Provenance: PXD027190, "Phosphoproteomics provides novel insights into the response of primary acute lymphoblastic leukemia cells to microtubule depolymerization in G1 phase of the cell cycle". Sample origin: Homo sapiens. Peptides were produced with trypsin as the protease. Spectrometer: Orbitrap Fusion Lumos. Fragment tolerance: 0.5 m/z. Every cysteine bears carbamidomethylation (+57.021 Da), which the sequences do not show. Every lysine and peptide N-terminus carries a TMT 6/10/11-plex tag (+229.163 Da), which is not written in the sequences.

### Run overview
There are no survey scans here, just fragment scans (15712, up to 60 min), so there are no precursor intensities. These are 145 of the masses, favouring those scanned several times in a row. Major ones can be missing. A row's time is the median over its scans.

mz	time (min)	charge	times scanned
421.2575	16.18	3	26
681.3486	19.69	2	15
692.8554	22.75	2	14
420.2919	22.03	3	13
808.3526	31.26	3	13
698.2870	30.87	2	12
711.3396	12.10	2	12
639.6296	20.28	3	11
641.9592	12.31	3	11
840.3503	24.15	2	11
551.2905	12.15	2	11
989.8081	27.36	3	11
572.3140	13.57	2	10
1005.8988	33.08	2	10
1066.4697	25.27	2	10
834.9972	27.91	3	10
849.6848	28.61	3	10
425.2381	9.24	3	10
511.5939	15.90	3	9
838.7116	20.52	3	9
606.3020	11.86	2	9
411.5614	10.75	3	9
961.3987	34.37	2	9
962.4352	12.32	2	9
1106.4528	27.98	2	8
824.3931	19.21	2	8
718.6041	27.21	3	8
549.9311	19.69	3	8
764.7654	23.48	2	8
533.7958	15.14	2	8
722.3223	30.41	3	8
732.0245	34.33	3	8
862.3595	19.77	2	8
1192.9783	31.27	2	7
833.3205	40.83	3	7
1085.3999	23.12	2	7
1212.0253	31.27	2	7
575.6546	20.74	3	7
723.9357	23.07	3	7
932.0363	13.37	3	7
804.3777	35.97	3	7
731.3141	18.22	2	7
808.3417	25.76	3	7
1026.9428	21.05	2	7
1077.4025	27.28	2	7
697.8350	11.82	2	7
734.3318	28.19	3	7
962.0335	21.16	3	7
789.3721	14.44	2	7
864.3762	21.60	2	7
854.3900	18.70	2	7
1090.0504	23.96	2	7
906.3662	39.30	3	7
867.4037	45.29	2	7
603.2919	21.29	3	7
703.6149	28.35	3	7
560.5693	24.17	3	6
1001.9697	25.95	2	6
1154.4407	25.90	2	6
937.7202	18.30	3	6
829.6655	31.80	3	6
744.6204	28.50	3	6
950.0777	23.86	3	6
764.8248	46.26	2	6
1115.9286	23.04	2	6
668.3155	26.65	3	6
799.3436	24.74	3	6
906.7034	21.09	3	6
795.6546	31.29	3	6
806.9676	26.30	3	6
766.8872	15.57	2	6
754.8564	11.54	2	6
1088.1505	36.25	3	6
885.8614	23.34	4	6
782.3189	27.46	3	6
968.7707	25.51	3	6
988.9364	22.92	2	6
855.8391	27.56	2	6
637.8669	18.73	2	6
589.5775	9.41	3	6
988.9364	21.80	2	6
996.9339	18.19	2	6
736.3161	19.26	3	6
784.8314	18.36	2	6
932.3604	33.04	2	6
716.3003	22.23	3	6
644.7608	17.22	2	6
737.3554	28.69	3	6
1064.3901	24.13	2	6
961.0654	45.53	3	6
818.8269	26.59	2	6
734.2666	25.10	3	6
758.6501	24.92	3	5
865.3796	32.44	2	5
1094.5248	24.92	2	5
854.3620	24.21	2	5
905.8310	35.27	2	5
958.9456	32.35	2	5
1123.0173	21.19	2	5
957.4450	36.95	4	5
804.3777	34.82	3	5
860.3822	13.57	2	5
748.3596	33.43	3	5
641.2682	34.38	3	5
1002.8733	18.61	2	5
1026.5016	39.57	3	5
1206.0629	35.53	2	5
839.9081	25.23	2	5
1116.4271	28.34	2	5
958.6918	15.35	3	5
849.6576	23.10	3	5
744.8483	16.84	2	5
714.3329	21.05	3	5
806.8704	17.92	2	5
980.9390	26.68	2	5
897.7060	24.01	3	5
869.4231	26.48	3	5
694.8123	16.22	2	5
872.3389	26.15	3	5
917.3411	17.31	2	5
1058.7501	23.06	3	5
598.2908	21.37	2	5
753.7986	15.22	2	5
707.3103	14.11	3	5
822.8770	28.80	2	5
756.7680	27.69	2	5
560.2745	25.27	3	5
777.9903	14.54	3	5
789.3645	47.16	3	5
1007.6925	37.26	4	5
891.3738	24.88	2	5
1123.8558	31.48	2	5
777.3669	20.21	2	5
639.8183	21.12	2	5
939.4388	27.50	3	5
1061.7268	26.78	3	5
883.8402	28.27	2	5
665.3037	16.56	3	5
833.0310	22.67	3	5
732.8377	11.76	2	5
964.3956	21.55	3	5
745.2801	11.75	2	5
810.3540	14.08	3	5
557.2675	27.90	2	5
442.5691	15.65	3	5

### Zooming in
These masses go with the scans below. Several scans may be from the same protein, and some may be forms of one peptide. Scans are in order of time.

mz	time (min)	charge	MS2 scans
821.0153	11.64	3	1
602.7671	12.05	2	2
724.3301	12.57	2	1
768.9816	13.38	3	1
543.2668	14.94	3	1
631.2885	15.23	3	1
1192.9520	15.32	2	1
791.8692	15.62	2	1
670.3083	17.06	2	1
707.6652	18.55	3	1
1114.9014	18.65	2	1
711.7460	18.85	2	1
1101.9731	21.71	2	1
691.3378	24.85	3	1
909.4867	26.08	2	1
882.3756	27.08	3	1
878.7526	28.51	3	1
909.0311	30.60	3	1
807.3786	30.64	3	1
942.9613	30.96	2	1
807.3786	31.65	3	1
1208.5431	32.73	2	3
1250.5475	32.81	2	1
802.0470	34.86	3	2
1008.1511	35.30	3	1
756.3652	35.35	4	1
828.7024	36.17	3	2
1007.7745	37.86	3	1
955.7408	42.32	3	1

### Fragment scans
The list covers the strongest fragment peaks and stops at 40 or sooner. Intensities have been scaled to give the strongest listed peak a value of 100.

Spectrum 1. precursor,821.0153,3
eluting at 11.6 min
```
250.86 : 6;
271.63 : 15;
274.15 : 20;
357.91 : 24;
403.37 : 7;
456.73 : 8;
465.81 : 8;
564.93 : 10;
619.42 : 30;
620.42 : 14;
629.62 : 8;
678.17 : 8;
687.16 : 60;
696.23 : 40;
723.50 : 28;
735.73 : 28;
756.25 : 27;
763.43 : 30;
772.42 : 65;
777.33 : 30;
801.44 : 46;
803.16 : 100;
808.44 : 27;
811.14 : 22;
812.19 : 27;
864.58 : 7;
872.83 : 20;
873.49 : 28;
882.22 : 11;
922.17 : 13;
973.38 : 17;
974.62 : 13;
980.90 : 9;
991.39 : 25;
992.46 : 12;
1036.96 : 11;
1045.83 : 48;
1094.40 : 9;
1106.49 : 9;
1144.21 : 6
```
Best candidate: RRGDSES[Phospho]EEDEQDSEEVR
ID confidence: 0.50
Next best: RRGDS[Phospho]ESEEDEQDSEEVR, 0.45
Too few site-determining ions to place the modification firmly.
Protein: Splicing factor C9orf78 (C9orf78, Q9NZ63)
Peak assignments under the best match:
- y2, 274.15
- y3, 403.37
- y5, 619.42
- y8, 991.39
- y9, 1106.49
- b2^2, 271.63
- b4^2, 357.91
- b5, 801.44
- b6^2, 465.81
- b9^2, 678.17
- b10^2, 735.73
- b12^2, 864.58
- b13^2, 922.17
- b16^2, 1094.40
- b17^2, 1144.21
- b17^3, 763.43
- y8-H2O, 973.38
- b6-H2O^2, 456.73
- b8-H3PO4^2, 564.93
- b9-H3PO4^2, 629.62
- b13-H3PO4^2, 872.83
- b15-H3PO4^2, 980.90
- b16-H3PO4^2, 1045.83
- b15^3 or b10-H3PO4^2, 687.16
- y5+i, 620.42
- y8+i, 992.46

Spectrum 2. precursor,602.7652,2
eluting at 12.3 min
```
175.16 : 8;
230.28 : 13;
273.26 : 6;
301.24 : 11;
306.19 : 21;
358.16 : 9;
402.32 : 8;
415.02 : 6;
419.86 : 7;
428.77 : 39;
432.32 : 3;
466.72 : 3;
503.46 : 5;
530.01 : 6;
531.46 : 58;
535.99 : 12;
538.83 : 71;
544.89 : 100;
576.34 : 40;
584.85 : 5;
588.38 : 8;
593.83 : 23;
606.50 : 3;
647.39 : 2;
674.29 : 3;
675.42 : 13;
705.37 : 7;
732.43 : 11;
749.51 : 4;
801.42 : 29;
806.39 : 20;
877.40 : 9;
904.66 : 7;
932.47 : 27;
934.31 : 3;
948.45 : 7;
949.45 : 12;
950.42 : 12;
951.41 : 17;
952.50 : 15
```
Best candidate: ATEGSGS[Phospho]MR
ID confidence: 0.99
Next best: none
Protein: E3 UFM1-protein ligase 1 (UFL1, O94874)
Peak assignments:
- y1, 175.16
- y2, 306.19
- y6, 674.29
- b1, 301.24
- b2, 402.32
- b3, 531.46
- b4, 588.38
- b5, 675.42
- b6, 732.43
- y4-H3PO4, 432.32
- y6-H3PO4, 576.34
- y7-H3PO4, 705.37
- y8-H3PO4, 806.39
- b7-H3PO4, 801.42
- b8-H3PO4, 932.47
- a1, 273.26
- a3, 503.46
- a5, 647.39
- prec-H2O^2, 593.83

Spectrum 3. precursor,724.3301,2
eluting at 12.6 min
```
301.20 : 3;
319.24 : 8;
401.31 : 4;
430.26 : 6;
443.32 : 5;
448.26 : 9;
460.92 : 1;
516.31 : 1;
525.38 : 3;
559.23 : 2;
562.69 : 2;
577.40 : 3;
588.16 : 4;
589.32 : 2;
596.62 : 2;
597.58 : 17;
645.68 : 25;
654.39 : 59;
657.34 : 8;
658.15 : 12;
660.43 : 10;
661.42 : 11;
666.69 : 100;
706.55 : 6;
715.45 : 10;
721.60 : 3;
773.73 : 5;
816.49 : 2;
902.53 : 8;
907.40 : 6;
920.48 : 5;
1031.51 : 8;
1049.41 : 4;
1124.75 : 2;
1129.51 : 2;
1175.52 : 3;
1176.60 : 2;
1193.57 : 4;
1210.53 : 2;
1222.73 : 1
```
Best candidate: GRGFGS[Phospho]EEGSR
ID confidence: 0.75
Next best: GRGFGSEEGS[Phospho]R, 0.20
Too few site-determining ions to place the modification firmly.
Protein: RNA-binding protein 8A (RBM8A, Q9Y5S9)
Peak assignments under the best match:
- y3, 319.24
- y4, 448.26
- y5, 577.40
- y7^2, 401.31
- b2, 443.32
- b8, 1129.51
- y3-H2O, 301.20
- y4-H2O, 430.26
- y5-H2O, 559.23
- y9-H3PO4, 907.40
- b7-H3PO4, 902.53
- b8-H3PO4, 1031.51
- b10-H3PO4, 1175.52
- prec-H2O^2, 715.45
- b10-H3PO4+i, 1176.60

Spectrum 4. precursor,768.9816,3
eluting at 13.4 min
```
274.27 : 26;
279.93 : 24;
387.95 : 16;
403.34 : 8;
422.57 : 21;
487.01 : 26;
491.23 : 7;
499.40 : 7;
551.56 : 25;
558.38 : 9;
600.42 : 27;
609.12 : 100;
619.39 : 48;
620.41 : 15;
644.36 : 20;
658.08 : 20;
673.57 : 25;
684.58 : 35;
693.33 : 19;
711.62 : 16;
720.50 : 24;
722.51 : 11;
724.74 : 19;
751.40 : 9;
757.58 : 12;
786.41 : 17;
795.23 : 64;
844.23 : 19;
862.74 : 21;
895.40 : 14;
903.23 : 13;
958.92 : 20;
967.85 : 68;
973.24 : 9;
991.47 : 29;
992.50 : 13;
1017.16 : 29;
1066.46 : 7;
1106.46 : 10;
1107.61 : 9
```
Best candidate: RGDSES[Phospho]EEDEQDSEEVR
ID confidence: 0.90
Next best: RGDS[Phospho]ESEEDEQDSEEVR, 0.05
Too few site-determining ions to place the modification firmly.
Protein: Splicing factor C9orf78 (C9orf78, Q9NZ63)
Peak assignments under the best match:
- y2, 274.27
- y3, 403.34
- y5, 619.39
- y8, 991.47
- y9, 1106.46
- b3, 558.38
- b3^2, 279.93
- b5^2, 387.95
- b8^2, 600.42
- b9^2, 658.08
- b10^2, 722.51
- b11^2, 786.41
- b12^2, 844.23
- b6-H3PO4^2, 422.57
- b7-H3PO4^2, 487.01
- b8-H3PO4^2, 551.56
- b9-H3PO4^2, 609.12
- b10-H3PO4^2, 673.57
- b12-H3PO4^2, 795.23
- b14-H3PO4^2, 903.23
- b15-H3PO4^2, 967.85
- y12-H2O^2 or b5-NH3, 757.58
- y5+i, 620.41
- y8+i, 992.50

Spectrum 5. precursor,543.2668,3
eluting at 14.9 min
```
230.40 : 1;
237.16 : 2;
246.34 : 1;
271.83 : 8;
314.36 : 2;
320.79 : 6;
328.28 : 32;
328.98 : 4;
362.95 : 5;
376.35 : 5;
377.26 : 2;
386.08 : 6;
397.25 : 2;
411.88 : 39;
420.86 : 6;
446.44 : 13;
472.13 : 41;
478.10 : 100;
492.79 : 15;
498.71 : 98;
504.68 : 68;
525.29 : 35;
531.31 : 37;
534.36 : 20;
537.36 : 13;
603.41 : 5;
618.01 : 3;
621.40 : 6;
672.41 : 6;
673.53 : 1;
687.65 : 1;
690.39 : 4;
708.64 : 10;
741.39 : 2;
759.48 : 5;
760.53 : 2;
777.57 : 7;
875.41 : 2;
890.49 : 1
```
Best candidate: S[Phospho]RSLS[Phospho]SSGTK
ID confidence: 0.45
Next best: SRS[Phospho]LS[Phospho]SSGTK, 0.20; S[Phospho]RSLSS[Phospho]SGTK, 0.15; SRS[Phospho]LSS[Phospho]SGTK, 0.10
Too few site-determining ions to place the modification firmly.
Protein: Eukaryotic translation initiation factor 2-alpha kinase 3 (EIF2AK3, Q9NZJ5)
Peak assignments under the best match:
- y1, 376.35
- y3, 534.36
- y4, 621.40
- y5, 708.64
- y6, 875.41
- b1, 397.25
- b3^2, 320.79
- b6^2, 504.68
- y4-H2O, 603.41
- y5-H2O, 690.39
- y6-H3PO4, 777.57
- y7-H3PO4, 890.49
- b3-H3PO4^2, 271.83
- b4-H3PO4^2, 328.28
- b5-H3PO4^2, 411.88
- b7-H3PO4^2, 498.71
- b9-H2O^2, 618.01
- a2, 525.29
- prec-H2O^3, 537.36

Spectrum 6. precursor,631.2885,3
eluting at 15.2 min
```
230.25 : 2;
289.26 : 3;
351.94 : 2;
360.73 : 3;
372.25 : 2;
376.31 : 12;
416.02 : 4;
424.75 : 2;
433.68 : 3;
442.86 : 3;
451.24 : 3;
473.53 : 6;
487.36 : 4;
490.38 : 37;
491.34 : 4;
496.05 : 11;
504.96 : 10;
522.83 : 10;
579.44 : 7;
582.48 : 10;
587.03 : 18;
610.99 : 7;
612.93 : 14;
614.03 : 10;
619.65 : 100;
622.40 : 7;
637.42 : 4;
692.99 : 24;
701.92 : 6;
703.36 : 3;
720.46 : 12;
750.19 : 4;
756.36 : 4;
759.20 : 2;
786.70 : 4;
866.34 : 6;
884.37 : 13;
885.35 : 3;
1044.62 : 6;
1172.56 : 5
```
Best candidate: ES[Phospho]ETQCQTENK
ID confidence: 0.95
Next best: ESET[Phospho]QCQTENK, 0.05
Too few site-determining ions to place the modification firmly.
Protein: Eukaryotic translation initiation factor 2-alpha kinase 3 (EIF2AK3, Q9NZJ5)
Peak assignments under the best match:
- y1, 376.31
- y2, 490.38
- y4, 720.46
- y4^2, 360.73
- y5^2, 424.75
- y6^2, 504.96
- y8^2, 619.65
- b4, 756.36
- b5, 884.37
- b5^2, 442.86
- b6^2, 522.83
- b7, 1172.56
- b7^2, 587.03
- b9^2, 701.92
- y4-NH3, 703.36
- y6-H2O^2, 496.05
- b5-H2O, 866.34
- b5-H2O^2, 433.68
- b9-H2O^2, 692.99
- y2+i, 491.34
- b5+i, 885.35

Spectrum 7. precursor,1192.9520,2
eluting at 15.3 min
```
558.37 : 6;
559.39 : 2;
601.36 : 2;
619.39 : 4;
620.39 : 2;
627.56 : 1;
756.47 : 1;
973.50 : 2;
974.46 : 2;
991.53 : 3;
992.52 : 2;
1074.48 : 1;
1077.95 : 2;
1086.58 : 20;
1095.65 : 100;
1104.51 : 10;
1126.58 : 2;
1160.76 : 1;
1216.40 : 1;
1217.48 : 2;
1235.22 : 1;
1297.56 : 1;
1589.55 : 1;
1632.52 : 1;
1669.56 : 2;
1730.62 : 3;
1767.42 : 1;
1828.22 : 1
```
Best candidate: RGDS[Phospho]ES[Phospho]EEDEQDSEEVR
ID confidence: 0.40
Next best: RGDS[Phospho]ESEEDEQDS[Phospho]EEVR, 0.35; RGDSES[Phospho]EEDEQDS[Phospho]EEVR, 0.10
Too few site-determining ions to place the modification firmly.
Protein: Splicing factor C9orf78 (C9orf78, Q9NZ63)
Peak assignments under the best match:
- y5, 619.39
- y8, 991.53
- b3, 558.37
- b4-H3PO4, 627.56
- b5-H3PO4, 756.47
- b3+i, 559.39
- y5+i, 620.39
- y8+i, 992.52

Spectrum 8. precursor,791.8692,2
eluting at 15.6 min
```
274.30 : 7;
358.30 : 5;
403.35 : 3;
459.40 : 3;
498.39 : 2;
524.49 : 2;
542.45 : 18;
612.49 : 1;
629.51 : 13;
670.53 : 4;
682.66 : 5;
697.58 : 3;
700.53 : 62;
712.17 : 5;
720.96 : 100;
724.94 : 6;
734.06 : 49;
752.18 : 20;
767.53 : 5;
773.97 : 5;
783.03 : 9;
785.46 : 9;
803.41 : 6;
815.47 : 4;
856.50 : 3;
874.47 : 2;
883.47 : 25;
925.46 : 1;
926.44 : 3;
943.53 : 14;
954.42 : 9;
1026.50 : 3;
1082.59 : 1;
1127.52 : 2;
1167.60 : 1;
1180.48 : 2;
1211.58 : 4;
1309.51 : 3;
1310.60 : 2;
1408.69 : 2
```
Best candidate: QTT[Phospho]QDAPEEVR
ID confidence: 0.95
Next best: none
Protein: Spliceosome-associated protein CWC15 homolog (CWC15, Q9P013)
Peak assignments:
- y2, 274.30
- y3, 403.35
- y5, 629.51
- y6, 700.53
- y7, 815.47
- y8, 943.53
- b1, 358.30
- b2, 459.40
- b5, 883.47
- b6, 954.42
- b8, 1180.48
- b9, 1309.51
- b10, 1408.69
- y8-H2O, 925.46
- y9-H3PO4, 1026.50
- y10-H3PO4, 1127.52
- b3-H3PO4, 542.45
- b4-H3PO4, 670.53
- b5-H3PO4, 785.46
- b6-H3PO4, 856.50
- b8-H3PO4, 1082.59
- b9-H3PO4, 1211.58
- prec-H2O^2, 783.03

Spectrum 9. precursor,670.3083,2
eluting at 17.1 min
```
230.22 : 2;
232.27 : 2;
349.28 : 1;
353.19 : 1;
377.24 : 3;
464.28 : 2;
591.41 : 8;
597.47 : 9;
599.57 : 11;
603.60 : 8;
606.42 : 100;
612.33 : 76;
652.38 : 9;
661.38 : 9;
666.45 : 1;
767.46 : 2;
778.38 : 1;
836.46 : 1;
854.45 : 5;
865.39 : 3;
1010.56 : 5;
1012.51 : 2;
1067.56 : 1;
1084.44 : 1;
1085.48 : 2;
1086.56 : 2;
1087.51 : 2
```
Best candidate: FSTTTSSS[Phospho]GR
ID confidence: 0.55
Next best: FSTTTSS[Phospho]SGR, 0.30; FSTTTS[Phospho]SSGR, 0.05
Too few site-determining ions to place the modification firmly.
Protein: Protein AF-17 (MLLT6, P55198)
Peak assignments under the best match:
- y2, 232.27
- b1, 377.24
- b2, 464.28
- b5, 767.46
- b6, 854.45
- y8-H3PO4, 778.38
- y9-H3PO4, 865.39
- b6-H2O, 836.46
- b8-H3PO4, 1010.56
- b9-H3PO4, 1067.56
- a1, 349.28
- prec-H2O^2, 661.38

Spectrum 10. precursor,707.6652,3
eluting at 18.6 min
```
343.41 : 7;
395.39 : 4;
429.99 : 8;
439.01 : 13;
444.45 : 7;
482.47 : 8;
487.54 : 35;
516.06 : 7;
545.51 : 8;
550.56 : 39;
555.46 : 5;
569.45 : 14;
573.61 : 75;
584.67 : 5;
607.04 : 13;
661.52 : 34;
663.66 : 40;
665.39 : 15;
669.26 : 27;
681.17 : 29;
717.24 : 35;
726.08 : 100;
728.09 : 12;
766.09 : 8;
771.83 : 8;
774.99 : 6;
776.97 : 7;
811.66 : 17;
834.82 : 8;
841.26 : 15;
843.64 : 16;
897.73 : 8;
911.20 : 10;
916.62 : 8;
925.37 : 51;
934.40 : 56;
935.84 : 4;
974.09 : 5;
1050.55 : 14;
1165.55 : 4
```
Best candidate: LTEERDGS[Phospho]LNQSSGYR
ID confidence: 0.99
Next best: none
Protein: Tyrosine-protein kinase Fyn (FYN, P06241)
Peak assignments:
- y3, 395.39
- y4, 482.47
- y5, 569.45
- y7, 811.66
- y13^2, 774.99
- b1, 343.41
- b2, 444.45
- b3, 573.61
- b5^2, 429.99
- b6^2, 487.54
- b7^2, 516.06
- b11^2, 776.97
- b15^2, 974.09
- y10-H3PO4, 1050.55
- y12-H3PO4^2, 661.52
- y13-H3PO4^2, 726.08
- y13-H2O^2, 766.09
- y15-H3PO4^2, 841.26
- b3-H2O, 555.46
- b8-H3PO4^2, 550.56
- b9-H3PO4^2, 607.04
- b11-H3PO4^2, 728.09
- b12-H3PO4^2, 771.83
- b14-H3PO4^2, 843.64
- b15-H3PO4^2, 925.37
- a3, 545.51

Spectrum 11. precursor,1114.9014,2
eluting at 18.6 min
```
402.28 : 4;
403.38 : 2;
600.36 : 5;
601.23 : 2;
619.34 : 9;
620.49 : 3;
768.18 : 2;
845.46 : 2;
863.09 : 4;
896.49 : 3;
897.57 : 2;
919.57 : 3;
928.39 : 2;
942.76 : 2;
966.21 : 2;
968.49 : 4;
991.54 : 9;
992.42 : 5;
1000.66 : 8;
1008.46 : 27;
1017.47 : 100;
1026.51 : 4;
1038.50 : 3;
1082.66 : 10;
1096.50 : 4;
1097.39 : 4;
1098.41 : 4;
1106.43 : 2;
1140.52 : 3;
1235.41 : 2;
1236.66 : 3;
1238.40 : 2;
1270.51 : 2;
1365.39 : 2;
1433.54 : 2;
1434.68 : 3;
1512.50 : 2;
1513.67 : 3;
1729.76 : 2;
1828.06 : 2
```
Best candidate: GDS[Phospho]ES[Phospho]EEDEQDSEEVR
ID confidence: 0.90
Next best: none
Protein: Splicing factor C9orf78 (C9orf78, Q9NZ63)
Peak assignments:
- y5, 619.34
- y8, 991.54
- b2, 402.28
- b8, 1238.40
- y12-H3PO4, 1433.54
- y12-H2O, 1513.67
- y14-H3PO4, 1729.76
- b4-H3PO4, 600.36
- b6-H3PO4, 896.49
- b8-H3PO4, 1140.52
- b11-H3PO4, 1512.50
- a6, 966.21
- y5+i, 620.49
- b6-H3PO4+i, 897.57
- y8+i, 992.42

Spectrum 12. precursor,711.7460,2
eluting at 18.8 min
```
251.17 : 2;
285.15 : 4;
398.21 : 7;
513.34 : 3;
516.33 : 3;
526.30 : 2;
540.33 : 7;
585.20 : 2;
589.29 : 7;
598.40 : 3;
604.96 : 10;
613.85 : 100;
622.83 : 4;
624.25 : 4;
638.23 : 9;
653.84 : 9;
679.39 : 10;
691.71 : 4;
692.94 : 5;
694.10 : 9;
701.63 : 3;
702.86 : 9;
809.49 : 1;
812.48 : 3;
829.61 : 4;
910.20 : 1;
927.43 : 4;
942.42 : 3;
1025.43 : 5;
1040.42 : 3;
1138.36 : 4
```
Best candidate: unidentified

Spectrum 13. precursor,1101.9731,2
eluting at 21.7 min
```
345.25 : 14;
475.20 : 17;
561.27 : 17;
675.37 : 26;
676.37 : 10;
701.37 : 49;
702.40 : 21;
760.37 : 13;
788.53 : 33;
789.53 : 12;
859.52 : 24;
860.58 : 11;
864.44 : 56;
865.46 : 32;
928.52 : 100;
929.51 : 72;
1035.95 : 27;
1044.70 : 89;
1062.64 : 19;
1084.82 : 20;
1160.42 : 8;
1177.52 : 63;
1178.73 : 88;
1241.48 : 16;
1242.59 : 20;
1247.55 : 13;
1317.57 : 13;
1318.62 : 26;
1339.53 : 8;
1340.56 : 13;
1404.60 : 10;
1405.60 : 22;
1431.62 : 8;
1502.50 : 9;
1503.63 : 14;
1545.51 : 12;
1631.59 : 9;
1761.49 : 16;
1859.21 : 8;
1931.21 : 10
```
Best candidate: DSENLAS[Phospho]PSEYPENGER
ID confidence: 0.99
Next best: none
Protein: Nuclear pore complex protein Nup98-Nup96 (NUP98, P52948)
Peak assignments:
- y4, 475.20
- y6, 701.37
- y7, 864.44
- y10, 1177.52
- b1, 345.25
- b3, 561.27
- b4, 675.37
- b5, 788.53
- b6, 859.52
- b10, 1339.53
- y10-NH3, 1160.42
- y12-H3PO4, 1317.57
- b7-H3PO4, 928.52
- b10-H3PO4, 1241.48
- b11-H3PO4, 1404.60
- a5, 760.37
- b4+i, 676.37
- y6+i, 702.40
- b5+i, 789.53
- b6+i, 860.58
- y7+i, 865.46
- b7-H3PO4+i, 929.51

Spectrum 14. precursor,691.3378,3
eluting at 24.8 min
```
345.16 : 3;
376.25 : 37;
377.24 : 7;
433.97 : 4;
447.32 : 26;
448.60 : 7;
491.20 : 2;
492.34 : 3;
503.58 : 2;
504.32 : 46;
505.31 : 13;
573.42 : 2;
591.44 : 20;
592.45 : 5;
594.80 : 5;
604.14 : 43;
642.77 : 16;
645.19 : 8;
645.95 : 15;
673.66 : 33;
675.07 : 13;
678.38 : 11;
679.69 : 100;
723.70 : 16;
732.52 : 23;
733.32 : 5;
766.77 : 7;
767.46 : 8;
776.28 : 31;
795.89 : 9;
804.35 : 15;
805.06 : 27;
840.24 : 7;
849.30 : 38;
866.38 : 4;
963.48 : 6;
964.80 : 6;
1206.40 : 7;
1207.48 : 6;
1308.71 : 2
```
Best candidate: YVLDDQY[Phospho]TSSSGAK
ID confidence: 0.90
Next best: YVLDDQYTS[Phospho]SSGAK, 0.05
Too few site-determining ions to place the modification firmly.
Protein: Tyrosine-protein kinase Tec (TEC, P42680)
Peak assignments under the best match:
- y1, 376.25
- y2, 447.32
- y3, 504.32
- y4, 591.44
- y5, 678.38
- y7, 866.38
- y7^2, 433.97
- b2, 492.34
- b6, 963.48
- b7, 1206.40
- b7^2, 604.14
- b13^2, 849.30
- y4-H2O, 573.42
- b7-H2O^2, 594.80
- b8-H2O^2, 645.19
- b10-H2O^2, 732.52
- b11-H2O^2, 776.28
- b12-H2O^2, 804.35
- y1+i, 377.24
- y3+i, 505.31
- y4+i, 592.45
- b7+i, 1207.48

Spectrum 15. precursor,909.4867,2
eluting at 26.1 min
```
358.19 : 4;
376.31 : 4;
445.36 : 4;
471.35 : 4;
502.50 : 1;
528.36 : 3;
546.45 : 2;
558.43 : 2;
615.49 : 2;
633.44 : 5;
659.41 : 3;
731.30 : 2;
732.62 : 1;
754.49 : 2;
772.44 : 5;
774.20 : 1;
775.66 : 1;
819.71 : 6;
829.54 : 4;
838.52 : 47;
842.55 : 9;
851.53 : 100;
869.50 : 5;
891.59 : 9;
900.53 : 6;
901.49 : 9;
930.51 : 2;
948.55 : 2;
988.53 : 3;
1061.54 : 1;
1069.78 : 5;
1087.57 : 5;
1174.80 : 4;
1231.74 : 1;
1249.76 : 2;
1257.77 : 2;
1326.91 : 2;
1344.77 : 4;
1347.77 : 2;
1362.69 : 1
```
Best candidate: QISTLESVSTS[Phospho]K
ID confidence: 0.75
Next best: QISTLESVST[Phospho]SK, 0.20; QISTLESVS[Phospho]TSK, 0.05
Too few site-determining ions to place the modification firmly.
Protein: E3 UFM1-protein ligase 1 (UFL1, O94874)
Peak assignments under the best match:
- y1, 376.31
- y4, 731.30
- b1, 358.19
- b2, 471.35
- b4, 659.41
- b5, 772.44
- b6, 901.49
- b7, 988.53
- b8, 1087.57
- b9, 1174.80
- y2-H3PO4, 445.36
- y3-H3PO4, 546.45
- y4-H3PO4, 633.44
- y7-H3PO4, 948.55
- y8-H3PO4, 1061.54
- y10-H3PO4, 1249.76
- y11-H3PO4, 1362.69
- b5-H2O, 754.49
- b11-H3PO4, 1344.77

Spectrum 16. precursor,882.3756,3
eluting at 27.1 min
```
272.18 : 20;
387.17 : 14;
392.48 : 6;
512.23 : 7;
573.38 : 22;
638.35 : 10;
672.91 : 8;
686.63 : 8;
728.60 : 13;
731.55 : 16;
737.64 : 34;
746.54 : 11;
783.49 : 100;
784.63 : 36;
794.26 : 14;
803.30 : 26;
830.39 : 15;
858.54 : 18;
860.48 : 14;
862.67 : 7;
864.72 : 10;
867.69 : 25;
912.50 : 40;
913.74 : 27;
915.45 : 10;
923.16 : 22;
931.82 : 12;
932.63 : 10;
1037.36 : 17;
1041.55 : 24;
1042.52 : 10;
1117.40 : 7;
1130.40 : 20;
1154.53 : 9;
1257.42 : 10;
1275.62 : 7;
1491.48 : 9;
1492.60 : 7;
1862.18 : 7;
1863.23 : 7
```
Best candidate: GSVS[Phospho]DCSDGTSELEEPLGEDPR
ID confidence: 0.45
Next best: GS[Phospho]VSDCSDGTSELEEPLGEDPR, 0.45; GSVSDCS[Phospho]DGTSELEEPLGEDPR, 0.05
Too few site-determining ions to place the modification firmly.
Protein: ETS domain-containing transcription factor ERF (ERF, P50548)
Peak assignments under the best match:
- y2, 272.18
- y3, 387.17
- y5, 573.38
- y7, 783.49
- y7^2, 392.48
- y8, 912.50
- y9, 1041.55
- y10, 1154.53
- b6, 915.45
- b8, 1117.40
- b10, 1275.62
- b10^2, 638.35
- b12, 1491.48
- b12^2, 746.54
- b13^2, 803.30
- b14^2, 867.69
- b17^2, 1037.36
- b19^2, 1130.40
- y9-H2O^2, 512.23
- b10-H2O, 1257.42
- b11-H2O^2, 672.91
- b12-H2O^2, 737.64
- b14-H2O^2, 858.54
- b15-H2O^2, 923.16
- b15^2 or b16-H3PO4^2, 931.82
- y7+i, 784.63
- y9+i, 1042.52
- b12+i, 1492.60

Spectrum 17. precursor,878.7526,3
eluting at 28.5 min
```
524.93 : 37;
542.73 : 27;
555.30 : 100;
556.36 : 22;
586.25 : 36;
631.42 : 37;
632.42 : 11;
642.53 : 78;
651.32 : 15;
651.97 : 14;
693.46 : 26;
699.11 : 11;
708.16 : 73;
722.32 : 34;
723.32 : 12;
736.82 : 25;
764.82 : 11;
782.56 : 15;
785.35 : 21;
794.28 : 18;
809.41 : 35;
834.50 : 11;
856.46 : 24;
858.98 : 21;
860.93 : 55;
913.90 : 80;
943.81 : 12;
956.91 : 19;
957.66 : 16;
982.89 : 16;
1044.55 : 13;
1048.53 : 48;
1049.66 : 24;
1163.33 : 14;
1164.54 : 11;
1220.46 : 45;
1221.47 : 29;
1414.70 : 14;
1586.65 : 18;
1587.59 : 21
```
Best candidate: LCQPQSTGSLLGDPAASS[Phospho]PPGER
ID confidence: 0.98
Next best: none
Protein: RNA polymerase II elongation factor ELL (ELL, P55199)
Peak assignments:
- y5, 555.30
- y6, 722.32
- y7, 809.41
- y10, 1048.53
- y10^2, 524.93
- y11, 1163.33
- y12, 1220.46
- b3, 631.42
- b5, 856.46
- b7, 1044.55
- b10^2, 651.32
- b11, 1414.70
- b11^2, 708.16
- b12^2, 736.82
- b13, 1586.65
- b13^2, 794.28
- b16^2, 913.90
- b17^2, 956.91
- y8-H3PO4, 782.56
- b11-H2O^2, 699.11
- y5+i, 556.36
- b3+i, 632.42
- y6+i, 723.32
- y10+i, 1049.66
- y12+i, 1221.47
- b13+i, 1587.59

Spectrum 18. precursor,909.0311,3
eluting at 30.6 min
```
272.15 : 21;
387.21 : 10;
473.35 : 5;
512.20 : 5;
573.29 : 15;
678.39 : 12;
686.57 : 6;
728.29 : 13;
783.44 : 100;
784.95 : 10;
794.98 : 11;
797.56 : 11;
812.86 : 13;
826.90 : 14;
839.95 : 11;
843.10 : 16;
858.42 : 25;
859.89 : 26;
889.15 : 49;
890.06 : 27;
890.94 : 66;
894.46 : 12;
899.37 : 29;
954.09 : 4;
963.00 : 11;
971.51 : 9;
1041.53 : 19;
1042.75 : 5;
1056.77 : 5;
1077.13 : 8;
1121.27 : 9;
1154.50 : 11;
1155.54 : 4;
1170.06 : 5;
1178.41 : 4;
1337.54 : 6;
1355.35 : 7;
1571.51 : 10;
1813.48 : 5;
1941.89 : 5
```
Best candidate: GSVS[Phospho]DCS[Phospho]DGTSELEEPLGEDPR
ID confidence: 0.55
Next best: GS[Phospho]VSDCS[Phospho]DGTSELEEPLGEDPR, 0.05; GSVS[Phospho]DCSDGT[Phospho]SELEEPLGEDPR, 0.05; GS[Phospho]VS[Phospho]DCSDGTSELEEPLGEDPR, 0.05
Too few site-determining ions to place the modification firmly.
Protein: ETS domain-containing transcription factor ERF (ERF, P50548), if the peptide is right
Peak assignments under the best match:
- y2, 272.15
- y3, 387.21
- y5, 573.29
- y7, 783.44
- y9, 1041.53
- y10, 1154.50
- b3, 473.35
- b10, 1355.35
- b10^2, 678.39
- b12, 1571.51
- b13^2, 843.10
- b14, 1813.48
- b17^2, 1077.13
- b19^2, 1170.06
- y8-H2O, 894.46
- b10-H2O, 1337.54
- b14-H3PO4^2, 858.42
- b15-H2O^2, 963.00
- b16-H3PO4, 1941.89
- b16-H3PO4^2, 971.51
- b18-H3PO4^2, 1056.77
- b19-H3PO4^2, 1121.27
- b20-H3PO4^2, 1178.41
- y10+i, 1155.54

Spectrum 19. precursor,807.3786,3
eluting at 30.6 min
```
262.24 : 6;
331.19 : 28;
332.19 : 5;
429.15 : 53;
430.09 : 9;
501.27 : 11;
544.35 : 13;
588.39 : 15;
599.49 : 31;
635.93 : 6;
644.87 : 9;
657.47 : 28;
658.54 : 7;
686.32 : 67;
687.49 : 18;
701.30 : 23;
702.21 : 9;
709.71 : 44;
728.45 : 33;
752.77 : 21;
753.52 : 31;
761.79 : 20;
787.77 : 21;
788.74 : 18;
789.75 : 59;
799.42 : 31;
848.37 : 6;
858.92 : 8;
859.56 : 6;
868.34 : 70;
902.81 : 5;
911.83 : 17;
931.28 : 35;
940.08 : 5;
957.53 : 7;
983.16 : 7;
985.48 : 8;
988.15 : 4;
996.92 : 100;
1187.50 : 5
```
Best candidate: NSLLAGGDDDTM[Oxidation]SVISGISS[Phospho]R
ID confidence: 0.55
Next best: NSLLAGGDDDTM[Oxidation]SVISGIS[Phospho]SR, 0.45
Too few site-determining ions to place the modification firmly.
Protein: Cohesin subunit SA-2 (STAG2, Q8N3U4)
Peak assignments under the best match:
- y3, 429.15
- y6, 686.32
- y7, 799.42
- y9, 985.48
- y14^2, 789.75
- b3, 544.35
- b4, 657.47
- b5, 728.45
- b8, 957.53
- b10, 1187.50
- b11^2, 644.87
- b13^2, 761.79
- b15^2, 868.34
- b16^2, 911.83
- b17^2, 940.08
- b18^2, 996.92
- y3-H3PO4, 331.19
- y5-H3PO4, 501.27
- y6-H3PO4, 588.39
- y7-H3PO4, 701.30
- b11-H2O^2, 635.93
- b12-H2O^2, 709.71
- b13-H2O^2, 752.77
- b15-H2O^2, 858.92
- b17-H2O^2, 931.28
- y3+i, 430.09
- b4+i, 658.54
- y6+i, 687.49
- y7-H3PO4+i, 702.21

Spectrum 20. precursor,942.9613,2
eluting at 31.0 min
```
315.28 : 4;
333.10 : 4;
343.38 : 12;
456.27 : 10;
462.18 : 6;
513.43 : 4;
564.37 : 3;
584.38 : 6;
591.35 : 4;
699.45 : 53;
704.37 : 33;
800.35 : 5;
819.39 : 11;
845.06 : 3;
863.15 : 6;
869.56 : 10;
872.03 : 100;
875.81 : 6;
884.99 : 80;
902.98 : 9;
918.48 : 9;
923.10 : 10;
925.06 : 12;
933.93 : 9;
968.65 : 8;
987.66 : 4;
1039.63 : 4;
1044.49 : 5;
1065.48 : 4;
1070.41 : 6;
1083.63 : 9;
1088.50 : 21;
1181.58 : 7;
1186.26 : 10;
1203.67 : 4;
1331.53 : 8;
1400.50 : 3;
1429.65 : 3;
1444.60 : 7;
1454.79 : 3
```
Best candidate: ILGADTS[Phospho]VDLEETGR
ID confidence: 0.98
Next best: none
Protein: ATP synthase F(1) complex subunit alpha, mitochondrial (ATP5F1A, P25705)
Peak assignments:
- y3, 333.10
- y4, 462.18
- y5, 591.35
- y6, 704.37
- y7, 819.39
- y8, 918.48
- y13, 1429.65
- b1, 343.38
- b2, 456.27
- b3, 513.43
- b4, 584.38
- b5, 699.45
- b6, 800.35
- b9, 1181.58
- y9-H3PO4, 987.66
- y10-H3PO4, 1088.50
- y11-H3PO4, 1203.67
- y13-H3PO4, 1331.53
- y14-H3PO4, 1444.60
- b7-H3PO4, 869.56
- b8-H3PO4, 968.65
- b9-H3PO4, 1083.63
- b12-H3PO4, 1454.79
- prec-H2O^2, 933.93

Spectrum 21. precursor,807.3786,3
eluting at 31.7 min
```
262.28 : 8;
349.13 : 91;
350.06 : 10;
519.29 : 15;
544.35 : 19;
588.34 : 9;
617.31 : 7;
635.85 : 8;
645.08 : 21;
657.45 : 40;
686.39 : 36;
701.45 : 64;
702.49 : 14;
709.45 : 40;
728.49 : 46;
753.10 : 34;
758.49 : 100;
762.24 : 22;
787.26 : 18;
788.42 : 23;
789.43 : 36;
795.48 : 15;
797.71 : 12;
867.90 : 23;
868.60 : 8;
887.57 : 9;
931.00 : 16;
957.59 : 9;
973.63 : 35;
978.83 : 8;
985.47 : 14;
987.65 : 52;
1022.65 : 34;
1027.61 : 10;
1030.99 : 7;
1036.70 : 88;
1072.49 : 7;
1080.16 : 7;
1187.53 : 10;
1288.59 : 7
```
Best candidate: NSLLAGGDDDTM[Oxidation]SVIS[Phospho]GISSR
ID confidence: 0.95
Next best: none
Protein: Cohesin subunit SA-2 (STAG2, Q8N3U4)
Peak assignments:
- y2, 262.28
- y3, 349.13
- y5, 519.29
- y6, 686.39
- y9, 985.47
- y11^2, 617.31
- b3, 544.35
- b4, 657.45
- b5, 728.49
- b8, 957.59
- b9, 1072.49
- b10, 1187.53
- b11, 1288.59
- b11^2, 645.08
- b13^2, 762.24
- b15^2, 867.90
- b18^2, 1036.70
- b19^2, 1080.16
- y6-H3PO4, 588.34
- y7-H3PO4, 701.45
- y9-H3PO4, 887.57
- b11-H2O^2, 635.85
- b12-H2O^2, 709.45
- b13-H2O^2, 753.10
- b17-H3PO4^2, 931.00
- b18-H3PO4^2, 987.65
- b18-H2O^2, 1027.61
- b19-H3PO4^2, 1030.99
- y3+i, 350.06
- y7-H3PO4+i, 702.49

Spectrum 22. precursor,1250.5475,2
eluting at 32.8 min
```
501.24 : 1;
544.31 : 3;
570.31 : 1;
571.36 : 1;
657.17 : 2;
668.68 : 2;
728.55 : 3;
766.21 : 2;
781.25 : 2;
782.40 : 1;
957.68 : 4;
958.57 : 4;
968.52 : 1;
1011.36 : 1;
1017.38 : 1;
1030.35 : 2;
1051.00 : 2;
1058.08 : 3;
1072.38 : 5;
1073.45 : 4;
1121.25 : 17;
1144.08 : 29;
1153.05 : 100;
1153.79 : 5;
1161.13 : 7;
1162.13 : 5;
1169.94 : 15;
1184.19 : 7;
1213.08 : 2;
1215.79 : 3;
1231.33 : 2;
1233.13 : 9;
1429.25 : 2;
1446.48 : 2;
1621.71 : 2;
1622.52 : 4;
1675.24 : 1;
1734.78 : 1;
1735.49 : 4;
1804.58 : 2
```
Best candidate: NSLLAGGDDDTM[Oxidation]SVIS[Phospho]GIS[Phospho]SR
ID confidence: 0.40
Next best: NSLLAGGDDDTM[Oxidation]SVIS[Phospho]GISS[Phospho]R, 0.40; NSLLAGGDDDTM[Oxidation]SVISGIS[Phospho]S[Phospho]R, 0.10
Too few site-determining ions to place the modification firmly.
Protein: Cohesin subunit SA-2 (STAG2, Q8N3U4)
Peak assignments under the best match:
- y6, 766.21
- b3, 544.31
- b5, 728.55
- b8, 957.68
- b9, 1072.38
- b14, 1621.71
- b15, 1734.78
- y5-H3PO4, 501.24
- y7-H3PO4, 781.25

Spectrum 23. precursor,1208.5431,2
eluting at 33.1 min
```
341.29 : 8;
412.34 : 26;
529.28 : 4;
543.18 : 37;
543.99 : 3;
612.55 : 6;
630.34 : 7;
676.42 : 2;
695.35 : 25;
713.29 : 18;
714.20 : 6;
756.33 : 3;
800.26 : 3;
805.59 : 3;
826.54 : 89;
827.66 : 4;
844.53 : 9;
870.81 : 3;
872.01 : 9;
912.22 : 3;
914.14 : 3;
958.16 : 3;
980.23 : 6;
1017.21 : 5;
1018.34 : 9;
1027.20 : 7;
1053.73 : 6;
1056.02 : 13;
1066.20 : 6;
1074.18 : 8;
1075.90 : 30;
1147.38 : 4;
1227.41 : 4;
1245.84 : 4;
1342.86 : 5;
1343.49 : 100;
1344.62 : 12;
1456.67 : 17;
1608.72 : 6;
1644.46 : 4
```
Best candidate: unidentified

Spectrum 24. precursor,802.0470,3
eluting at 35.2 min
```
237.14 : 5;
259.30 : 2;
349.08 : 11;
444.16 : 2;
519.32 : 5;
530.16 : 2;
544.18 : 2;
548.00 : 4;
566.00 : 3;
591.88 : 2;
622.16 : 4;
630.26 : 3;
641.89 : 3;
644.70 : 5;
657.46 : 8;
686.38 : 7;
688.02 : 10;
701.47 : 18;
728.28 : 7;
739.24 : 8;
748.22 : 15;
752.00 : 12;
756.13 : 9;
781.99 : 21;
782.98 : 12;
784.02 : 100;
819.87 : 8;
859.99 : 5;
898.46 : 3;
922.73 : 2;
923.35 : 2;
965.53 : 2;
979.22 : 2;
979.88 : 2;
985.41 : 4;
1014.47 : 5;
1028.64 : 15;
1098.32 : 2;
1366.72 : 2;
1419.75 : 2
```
Against scan 21, this peptide measures about 15.99 Da lighter. Shared peaks include that scan's b3, b4, b5, b11^2, y3, y5, y6 and y9. Shifted by that mass, divided by the ion's charge: that scan's b15^2 to 859.99, b18^2 to 1028.64.
Best candidate: NSLLAGGDDDTMSVIS[Phospho]GISSR
ID confidence: 0.95
Next best: none
Protein: Cohesin subunit SA-2 (STAG2, Q8N3U4)
Peak assignments:
- y3, 349.08
- y5, 519.32
- y6, 686.38
- y8, 898.46
- y9, 985.41
- y14^2, 781.99
- b3, 544.18
- b4, 657.46
- b5, 728.28
- b11^2, 644.70
- b12, 1419.75
- b15^2, 859.99
- b18^2, 1028.64
- b18-H3PO4^2, 979.88
- y7-H3PO4 or b12-H2O^2, 701.47

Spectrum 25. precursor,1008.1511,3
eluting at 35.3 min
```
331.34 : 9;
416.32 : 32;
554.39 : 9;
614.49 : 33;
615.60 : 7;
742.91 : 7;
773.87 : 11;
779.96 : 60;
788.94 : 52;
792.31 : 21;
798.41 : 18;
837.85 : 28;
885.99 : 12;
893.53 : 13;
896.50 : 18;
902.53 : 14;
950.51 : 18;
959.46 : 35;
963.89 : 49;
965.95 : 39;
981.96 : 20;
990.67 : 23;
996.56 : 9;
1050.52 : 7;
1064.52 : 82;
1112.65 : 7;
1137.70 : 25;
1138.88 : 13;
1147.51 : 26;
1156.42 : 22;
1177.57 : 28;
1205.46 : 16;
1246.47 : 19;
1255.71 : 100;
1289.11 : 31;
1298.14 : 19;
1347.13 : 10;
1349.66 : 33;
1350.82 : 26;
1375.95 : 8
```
Best candidate: TPADTGFAFPDWAYKPESS[Phospho]PGSR
ID confidence: 0.75
Next best: TPADTGFAFPDWAYKPES[Phospho]SPGSR, 0.20
Too few site-determining ions to place the modification firmly.
Protein: ETS domain-containing transcription factor ERF (ERF, P50548)
Peak assignments under the best match:
- y4, 416.32
- y8, 896.50
- y12^2, 837.85
- y19^2, 1205.46
- y21^2, 1298.14
- b1, 331.34
- b4, 614.49
- b8, 990.67
- b9, 1137.70
- b11, 1349.66
- b15^2, 1064.52
- b16^2, 1112.65
- b17^2, 1177.57
- y8-H3PO4, 798.41
- y19-H3PO4^2, 1156.42
- b22-H3PO4^2, 1375.95
- b4+i, 615.60
- b9+i, 1138.88
- b11+i, 1350.82

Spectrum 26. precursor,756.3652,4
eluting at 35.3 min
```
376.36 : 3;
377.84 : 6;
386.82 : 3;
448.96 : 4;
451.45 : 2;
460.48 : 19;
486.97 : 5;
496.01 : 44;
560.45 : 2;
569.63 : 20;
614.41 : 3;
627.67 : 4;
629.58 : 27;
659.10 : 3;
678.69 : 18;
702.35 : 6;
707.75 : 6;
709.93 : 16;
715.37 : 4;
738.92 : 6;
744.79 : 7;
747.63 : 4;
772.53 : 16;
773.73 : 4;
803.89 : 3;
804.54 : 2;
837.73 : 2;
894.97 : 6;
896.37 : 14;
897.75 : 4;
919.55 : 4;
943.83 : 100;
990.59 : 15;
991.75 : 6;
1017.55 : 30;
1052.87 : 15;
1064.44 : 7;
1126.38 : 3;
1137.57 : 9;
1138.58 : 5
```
Best candidate: TPADTGFAFPDWAYKPESS[Phospho]PGSR
ID confidence: 0.65
Next best: TPADTGFAFPDWAYKPESSPGS[Phospho]R, 0.15; TPADTGFAFPDWAYKPES[Phospho]SPGSR, 0.15
Too few site-determining ions to place the modification firmly.
Protein: ETS domain-containing transcription factor ERF (ERF, P50548)
Peak assignments under the best match:
- y8, 896.37
- y8^2, 448.96
- y12^2, 837.73
- y14^2, 943.83
- y14^3, 629.58
- y15^3, 678.69
- y16^2, 1052.87
- y17^2, 1126.38
- b4, 614.41
- b5, 715.37
- b6, 772.53
- b7, 919.55
- b7^2, 460.48
- b8, 990.59
- b8^2, 496.01
- b9, 1137.57
- b9^2, 569.63
- b8+i, 991.75
- b9+i, 1138.58

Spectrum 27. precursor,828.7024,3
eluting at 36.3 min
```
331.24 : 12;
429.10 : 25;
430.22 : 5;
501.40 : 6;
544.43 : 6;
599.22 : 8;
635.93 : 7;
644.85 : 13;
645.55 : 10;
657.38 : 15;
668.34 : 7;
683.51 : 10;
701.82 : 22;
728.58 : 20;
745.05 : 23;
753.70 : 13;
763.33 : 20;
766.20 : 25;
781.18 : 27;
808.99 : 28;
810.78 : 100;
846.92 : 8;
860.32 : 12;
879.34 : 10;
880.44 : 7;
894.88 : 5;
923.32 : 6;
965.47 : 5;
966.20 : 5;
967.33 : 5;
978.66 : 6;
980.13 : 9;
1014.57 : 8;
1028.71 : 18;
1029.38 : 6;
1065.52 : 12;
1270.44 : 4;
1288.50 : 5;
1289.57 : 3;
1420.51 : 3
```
Best candidate: NSLLAGGDDDTMSVIS[Phospho]GISS[Phospho]R
ID confidence: 0.50
Next best: NSLLAGGDDDTMSVIS[Phospho]GIS[Phospho]SR, 0.40; NSLLAGGDDDTMSVISGIS[Phospho]S[Phospho]R, 0.10
Too few site-determining ions to place the modification firmly.
Protein: Cohesin subunit SA-2 (STAG2, Q8N3U4)
Peak assignments under the best match:
- y3, 429.10
- y5, 599.22
- y6, 766.20
- y7, 879.34
- y9, 1065.52
- b3, 544.43
- b4, 657.38
- b5, 728.58
- b11, 1288.50
- b11^2, 644.85
- b13^2, 753.70
- b15^2, 860.32
- b18^2, 1028.71
- y3-H3PO4, 331.24
- y6-H3PO4, 668.34
- y19-H3PO4^2, 978.66
- b11-H2O^2, 635.93
- b13-H2O^2, 745.05
- b16-H3PO4^2, 894.88
- b12-H2O^2 or b12-NH3^2, 701.82
- y3+i, 430.22
- b11+i, 1289.57

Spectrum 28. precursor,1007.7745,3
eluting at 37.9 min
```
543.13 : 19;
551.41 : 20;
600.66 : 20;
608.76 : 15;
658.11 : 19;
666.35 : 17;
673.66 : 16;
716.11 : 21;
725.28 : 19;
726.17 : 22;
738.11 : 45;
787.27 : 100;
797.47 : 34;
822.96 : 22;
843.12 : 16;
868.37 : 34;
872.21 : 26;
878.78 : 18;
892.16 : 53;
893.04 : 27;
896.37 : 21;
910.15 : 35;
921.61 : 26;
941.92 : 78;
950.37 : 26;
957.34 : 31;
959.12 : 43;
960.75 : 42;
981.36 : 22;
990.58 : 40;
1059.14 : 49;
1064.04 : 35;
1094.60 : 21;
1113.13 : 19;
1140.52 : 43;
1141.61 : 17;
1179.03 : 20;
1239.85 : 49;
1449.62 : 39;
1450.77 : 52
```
Best candidate: RGTS[Phospho]LMEDDEEPIVEDVMMSSEGR
ID confidence: 0.75
Next best: RGT[Phospho]SLMEDDEEPIVEDVMMSSEGR, 0.20
Too few site-determining ions to place the modification firmly.
Protein: Cohesin subunit SA-2 (STAG2, Q8N3U4)
Peak assignments under the best match:
- y6, 666.35
- y7, 797.47
- y8, 896.37
- y10, 1140.52
- y13, 1449.62
- y13^2, 725.28
- b7^2, 543.13
- b8^2, 600.66
- b9^2, 658.11
- b11^2, 787.27
- b13^2, 892.16
- b14^2, 941.92
- b17^2, 1113.13
- b8-H3PO4^2, 551.41
- b9-H3PO4^2, 608.76
- b10-H3PO4^2, 673.66
- b11-H3PO4^2, 738.11
- b13-H3PO4^2, 843.12
- b15-H3PO4^2, 957.34
- y21^2 or y11, 1239.85
- y10+i, 1141.61

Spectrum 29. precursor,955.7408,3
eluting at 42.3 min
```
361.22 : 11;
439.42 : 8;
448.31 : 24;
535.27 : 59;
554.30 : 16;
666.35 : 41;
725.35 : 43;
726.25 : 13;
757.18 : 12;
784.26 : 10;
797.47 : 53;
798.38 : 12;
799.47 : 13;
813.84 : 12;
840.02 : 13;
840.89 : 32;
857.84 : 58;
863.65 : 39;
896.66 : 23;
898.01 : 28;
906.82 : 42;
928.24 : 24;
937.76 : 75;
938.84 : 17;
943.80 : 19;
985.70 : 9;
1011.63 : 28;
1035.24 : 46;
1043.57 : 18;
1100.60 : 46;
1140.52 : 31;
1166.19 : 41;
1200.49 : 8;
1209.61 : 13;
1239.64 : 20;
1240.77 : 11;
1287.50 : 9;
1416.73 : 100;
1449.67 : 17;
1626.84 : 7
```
Best candidate: GTS[Phospho]LMEDDEEPIVEDVMMSSEGR
ID confidence: 0.75
Next best: GT[Phospho]SLMEDDEEPIVEDVMMSSEGR, 0.20
Too few site-determining ions to place the modification firmly.
Protein: Cohesin subunit SA-2 (STAG2, Q8N3U4)
Peak assignments under the best match:
- y3, 361.22
- y4, 448.31
- y5, 535.27
- y6, 666.35
- y7, 797.47
- y8, 896.66
- y9, 1011.63
- y10, 1140.52
- y13, 1449.67
- y13^2, 725.35
- b5, 799.47
- b7, 1043.57
- b9, 1287.50
- b10, 1416.73
- b11^2, 757.18
- b12, 1626.84
- b12^2, 813.84
- b13^2, 863.65
- b14^2, 928.24
- b15^2, 985.70
- b16^2, 1035.24
- b17^2, 1100.60
- b18^2, 1166.19
- b19^2, 1209.61
- b19-H2O^2, 1200.49
- y11 or y21^2, 1239.64
- y7+i, 798.38

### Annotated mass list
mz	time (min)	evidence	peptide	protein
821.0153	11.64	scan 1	RRGDSES[Phospho]EEDEQDSEEVR (site uncertain)	C9orf78
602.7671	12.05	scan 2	ATEGSGS[Phospho]MR	UFL1
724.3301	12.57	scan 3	GRGFGS[Phospho]EEGSR (site uncertain)	RBM8A
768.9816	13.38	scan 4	RGDSES[Phospho]EEDEQDSEEVR (site uncertain)	C9orf78
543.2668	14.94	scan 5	S[Phospho]RSLS[Phospho]SSGTK (site uncertain)	EIF2AK3
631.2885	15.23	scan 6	ES[Phospho]ETQCQTENK (site uncertain)	EIF2AK3
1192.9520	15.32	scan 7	RGDS[Phospho]ES[Phospho]EEDEQDSEEVR (site uncertain)	C9orf78
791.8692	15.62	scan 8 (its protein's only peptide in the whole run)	QTT[Phospho]QDAPEEVR	CWC15 (rests on one peptide)
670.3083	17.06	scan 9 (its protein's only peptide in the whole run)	FSTTTSSS[Phospho]GR (site uncertain)	MLLT6 (rests on one peptide)
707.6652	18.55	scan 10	LTEERDGS[Phospho]LNQSSGYR	FYN
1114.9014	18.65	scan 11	GDS[Phospho]ES[Phospho]EEDEQDSEEVR	C9orf78
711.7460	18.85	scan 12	unassigned	-
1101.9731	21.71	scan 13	DSENLAS[Phospho]PSEYPENGER	NUP98
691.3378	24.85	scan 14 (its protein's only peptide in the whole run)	YVLDDQY[Phospho]TSSSGAK (site uncertain)	TEC (rests on one peptide)
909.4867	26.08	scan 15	QISTLESVSTS[Phospho]K (site uncertain)	UFL1
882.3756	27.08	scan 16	GSVS[Phospho]DCSDGTSELEEPLGEDPR (site uncertain)	ERF
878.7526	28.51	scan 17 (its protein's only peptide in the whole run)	LCQPQSTGSLLGDPAASS[Phospho]PPGER	ELL (rests on one peptide)
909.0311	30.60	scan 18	GSVS[Phospho]DCS[Phospho]DGTSELEEPLGEDPR (uncertain)	ERF, if the peptide is right
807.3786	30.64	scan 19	NSLLAGGDDDTM[Oxidation]SVISGISS[Phospho]R (site uncertain)	STAG2
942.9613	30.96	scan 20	ILGADTS[Phospho]VDLEETGR	ATP5F1A
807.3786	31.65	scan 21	NSLLAGGDDDTM[Oxidation]SVIS[Phospho]GISSR	STAG2
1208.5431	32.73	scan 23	unassigned	-
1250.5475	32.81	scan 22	NSLLAGGDDDTM[Oxidation]SVIS[Phospho]GIS[Phospho]SR (site uncertain)	STAG2
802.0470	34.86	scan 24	NSLLAGGDDDTMSVIS[Phospho]GISSR	STAG2
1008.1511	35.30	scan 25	TPADTGFAFPDWAYKPESS[Phospho]PGSR (site uncertain)	ERF
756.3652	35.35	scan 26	TPADTGFAFPDWAYKPESS[Phospho]PGSR (site uncertain)	ERF
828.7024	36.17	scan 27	NSLLAGGDDDTMSVIS[Phospho]GISS[Phospho]R (site uncertain)	STAG2
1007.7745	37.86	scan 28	RGTS[Phospho]LMEDDEEPIVEDVMMSSEGR (site uncertain)	STAG2
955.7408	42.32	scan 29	GTS[Phospho]LMEDDEEPIVEDVMMSSEGR (site uncertain)	STAG2

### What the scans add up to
- Scans 1, 4, 7 and 11: 3 peptides of Splicing factor C9orf78 (C9orf78, Q9NZ63). These scans cover residues 11-28 of its 289 residues.
- Scans 2 and 15: 2 peptides of E3 UFM1-protein ligase 1 (UFL1, O94874). These scans cover residues 403-414 and 425-433 of its 794 residues.
- Scans 5 and 6: 2 peptides of Eukaryotic translation initiation factor 2-alpha kinase 3 (EIF2AK3, Q9NZJ5). These scans cover residues 554-564 and 1092-1101 of its 1116 residues.
- Scans 16, 25 and 26: 2 peptides of ETS domain-containing transcription factor ERF (ERF, P50548). These scans cover residues 3-25 and 184-205 of its 548 residues. Scan 18 may belong here too.
- Scans 19, 21, 22, 24, 27, 28 and 29: 3 peptides of Cohesin subunit SA-2 (STAG2, Q8N3U4). These scans cover residues 1046-1066 and 1158-1181 of its 1231 residues.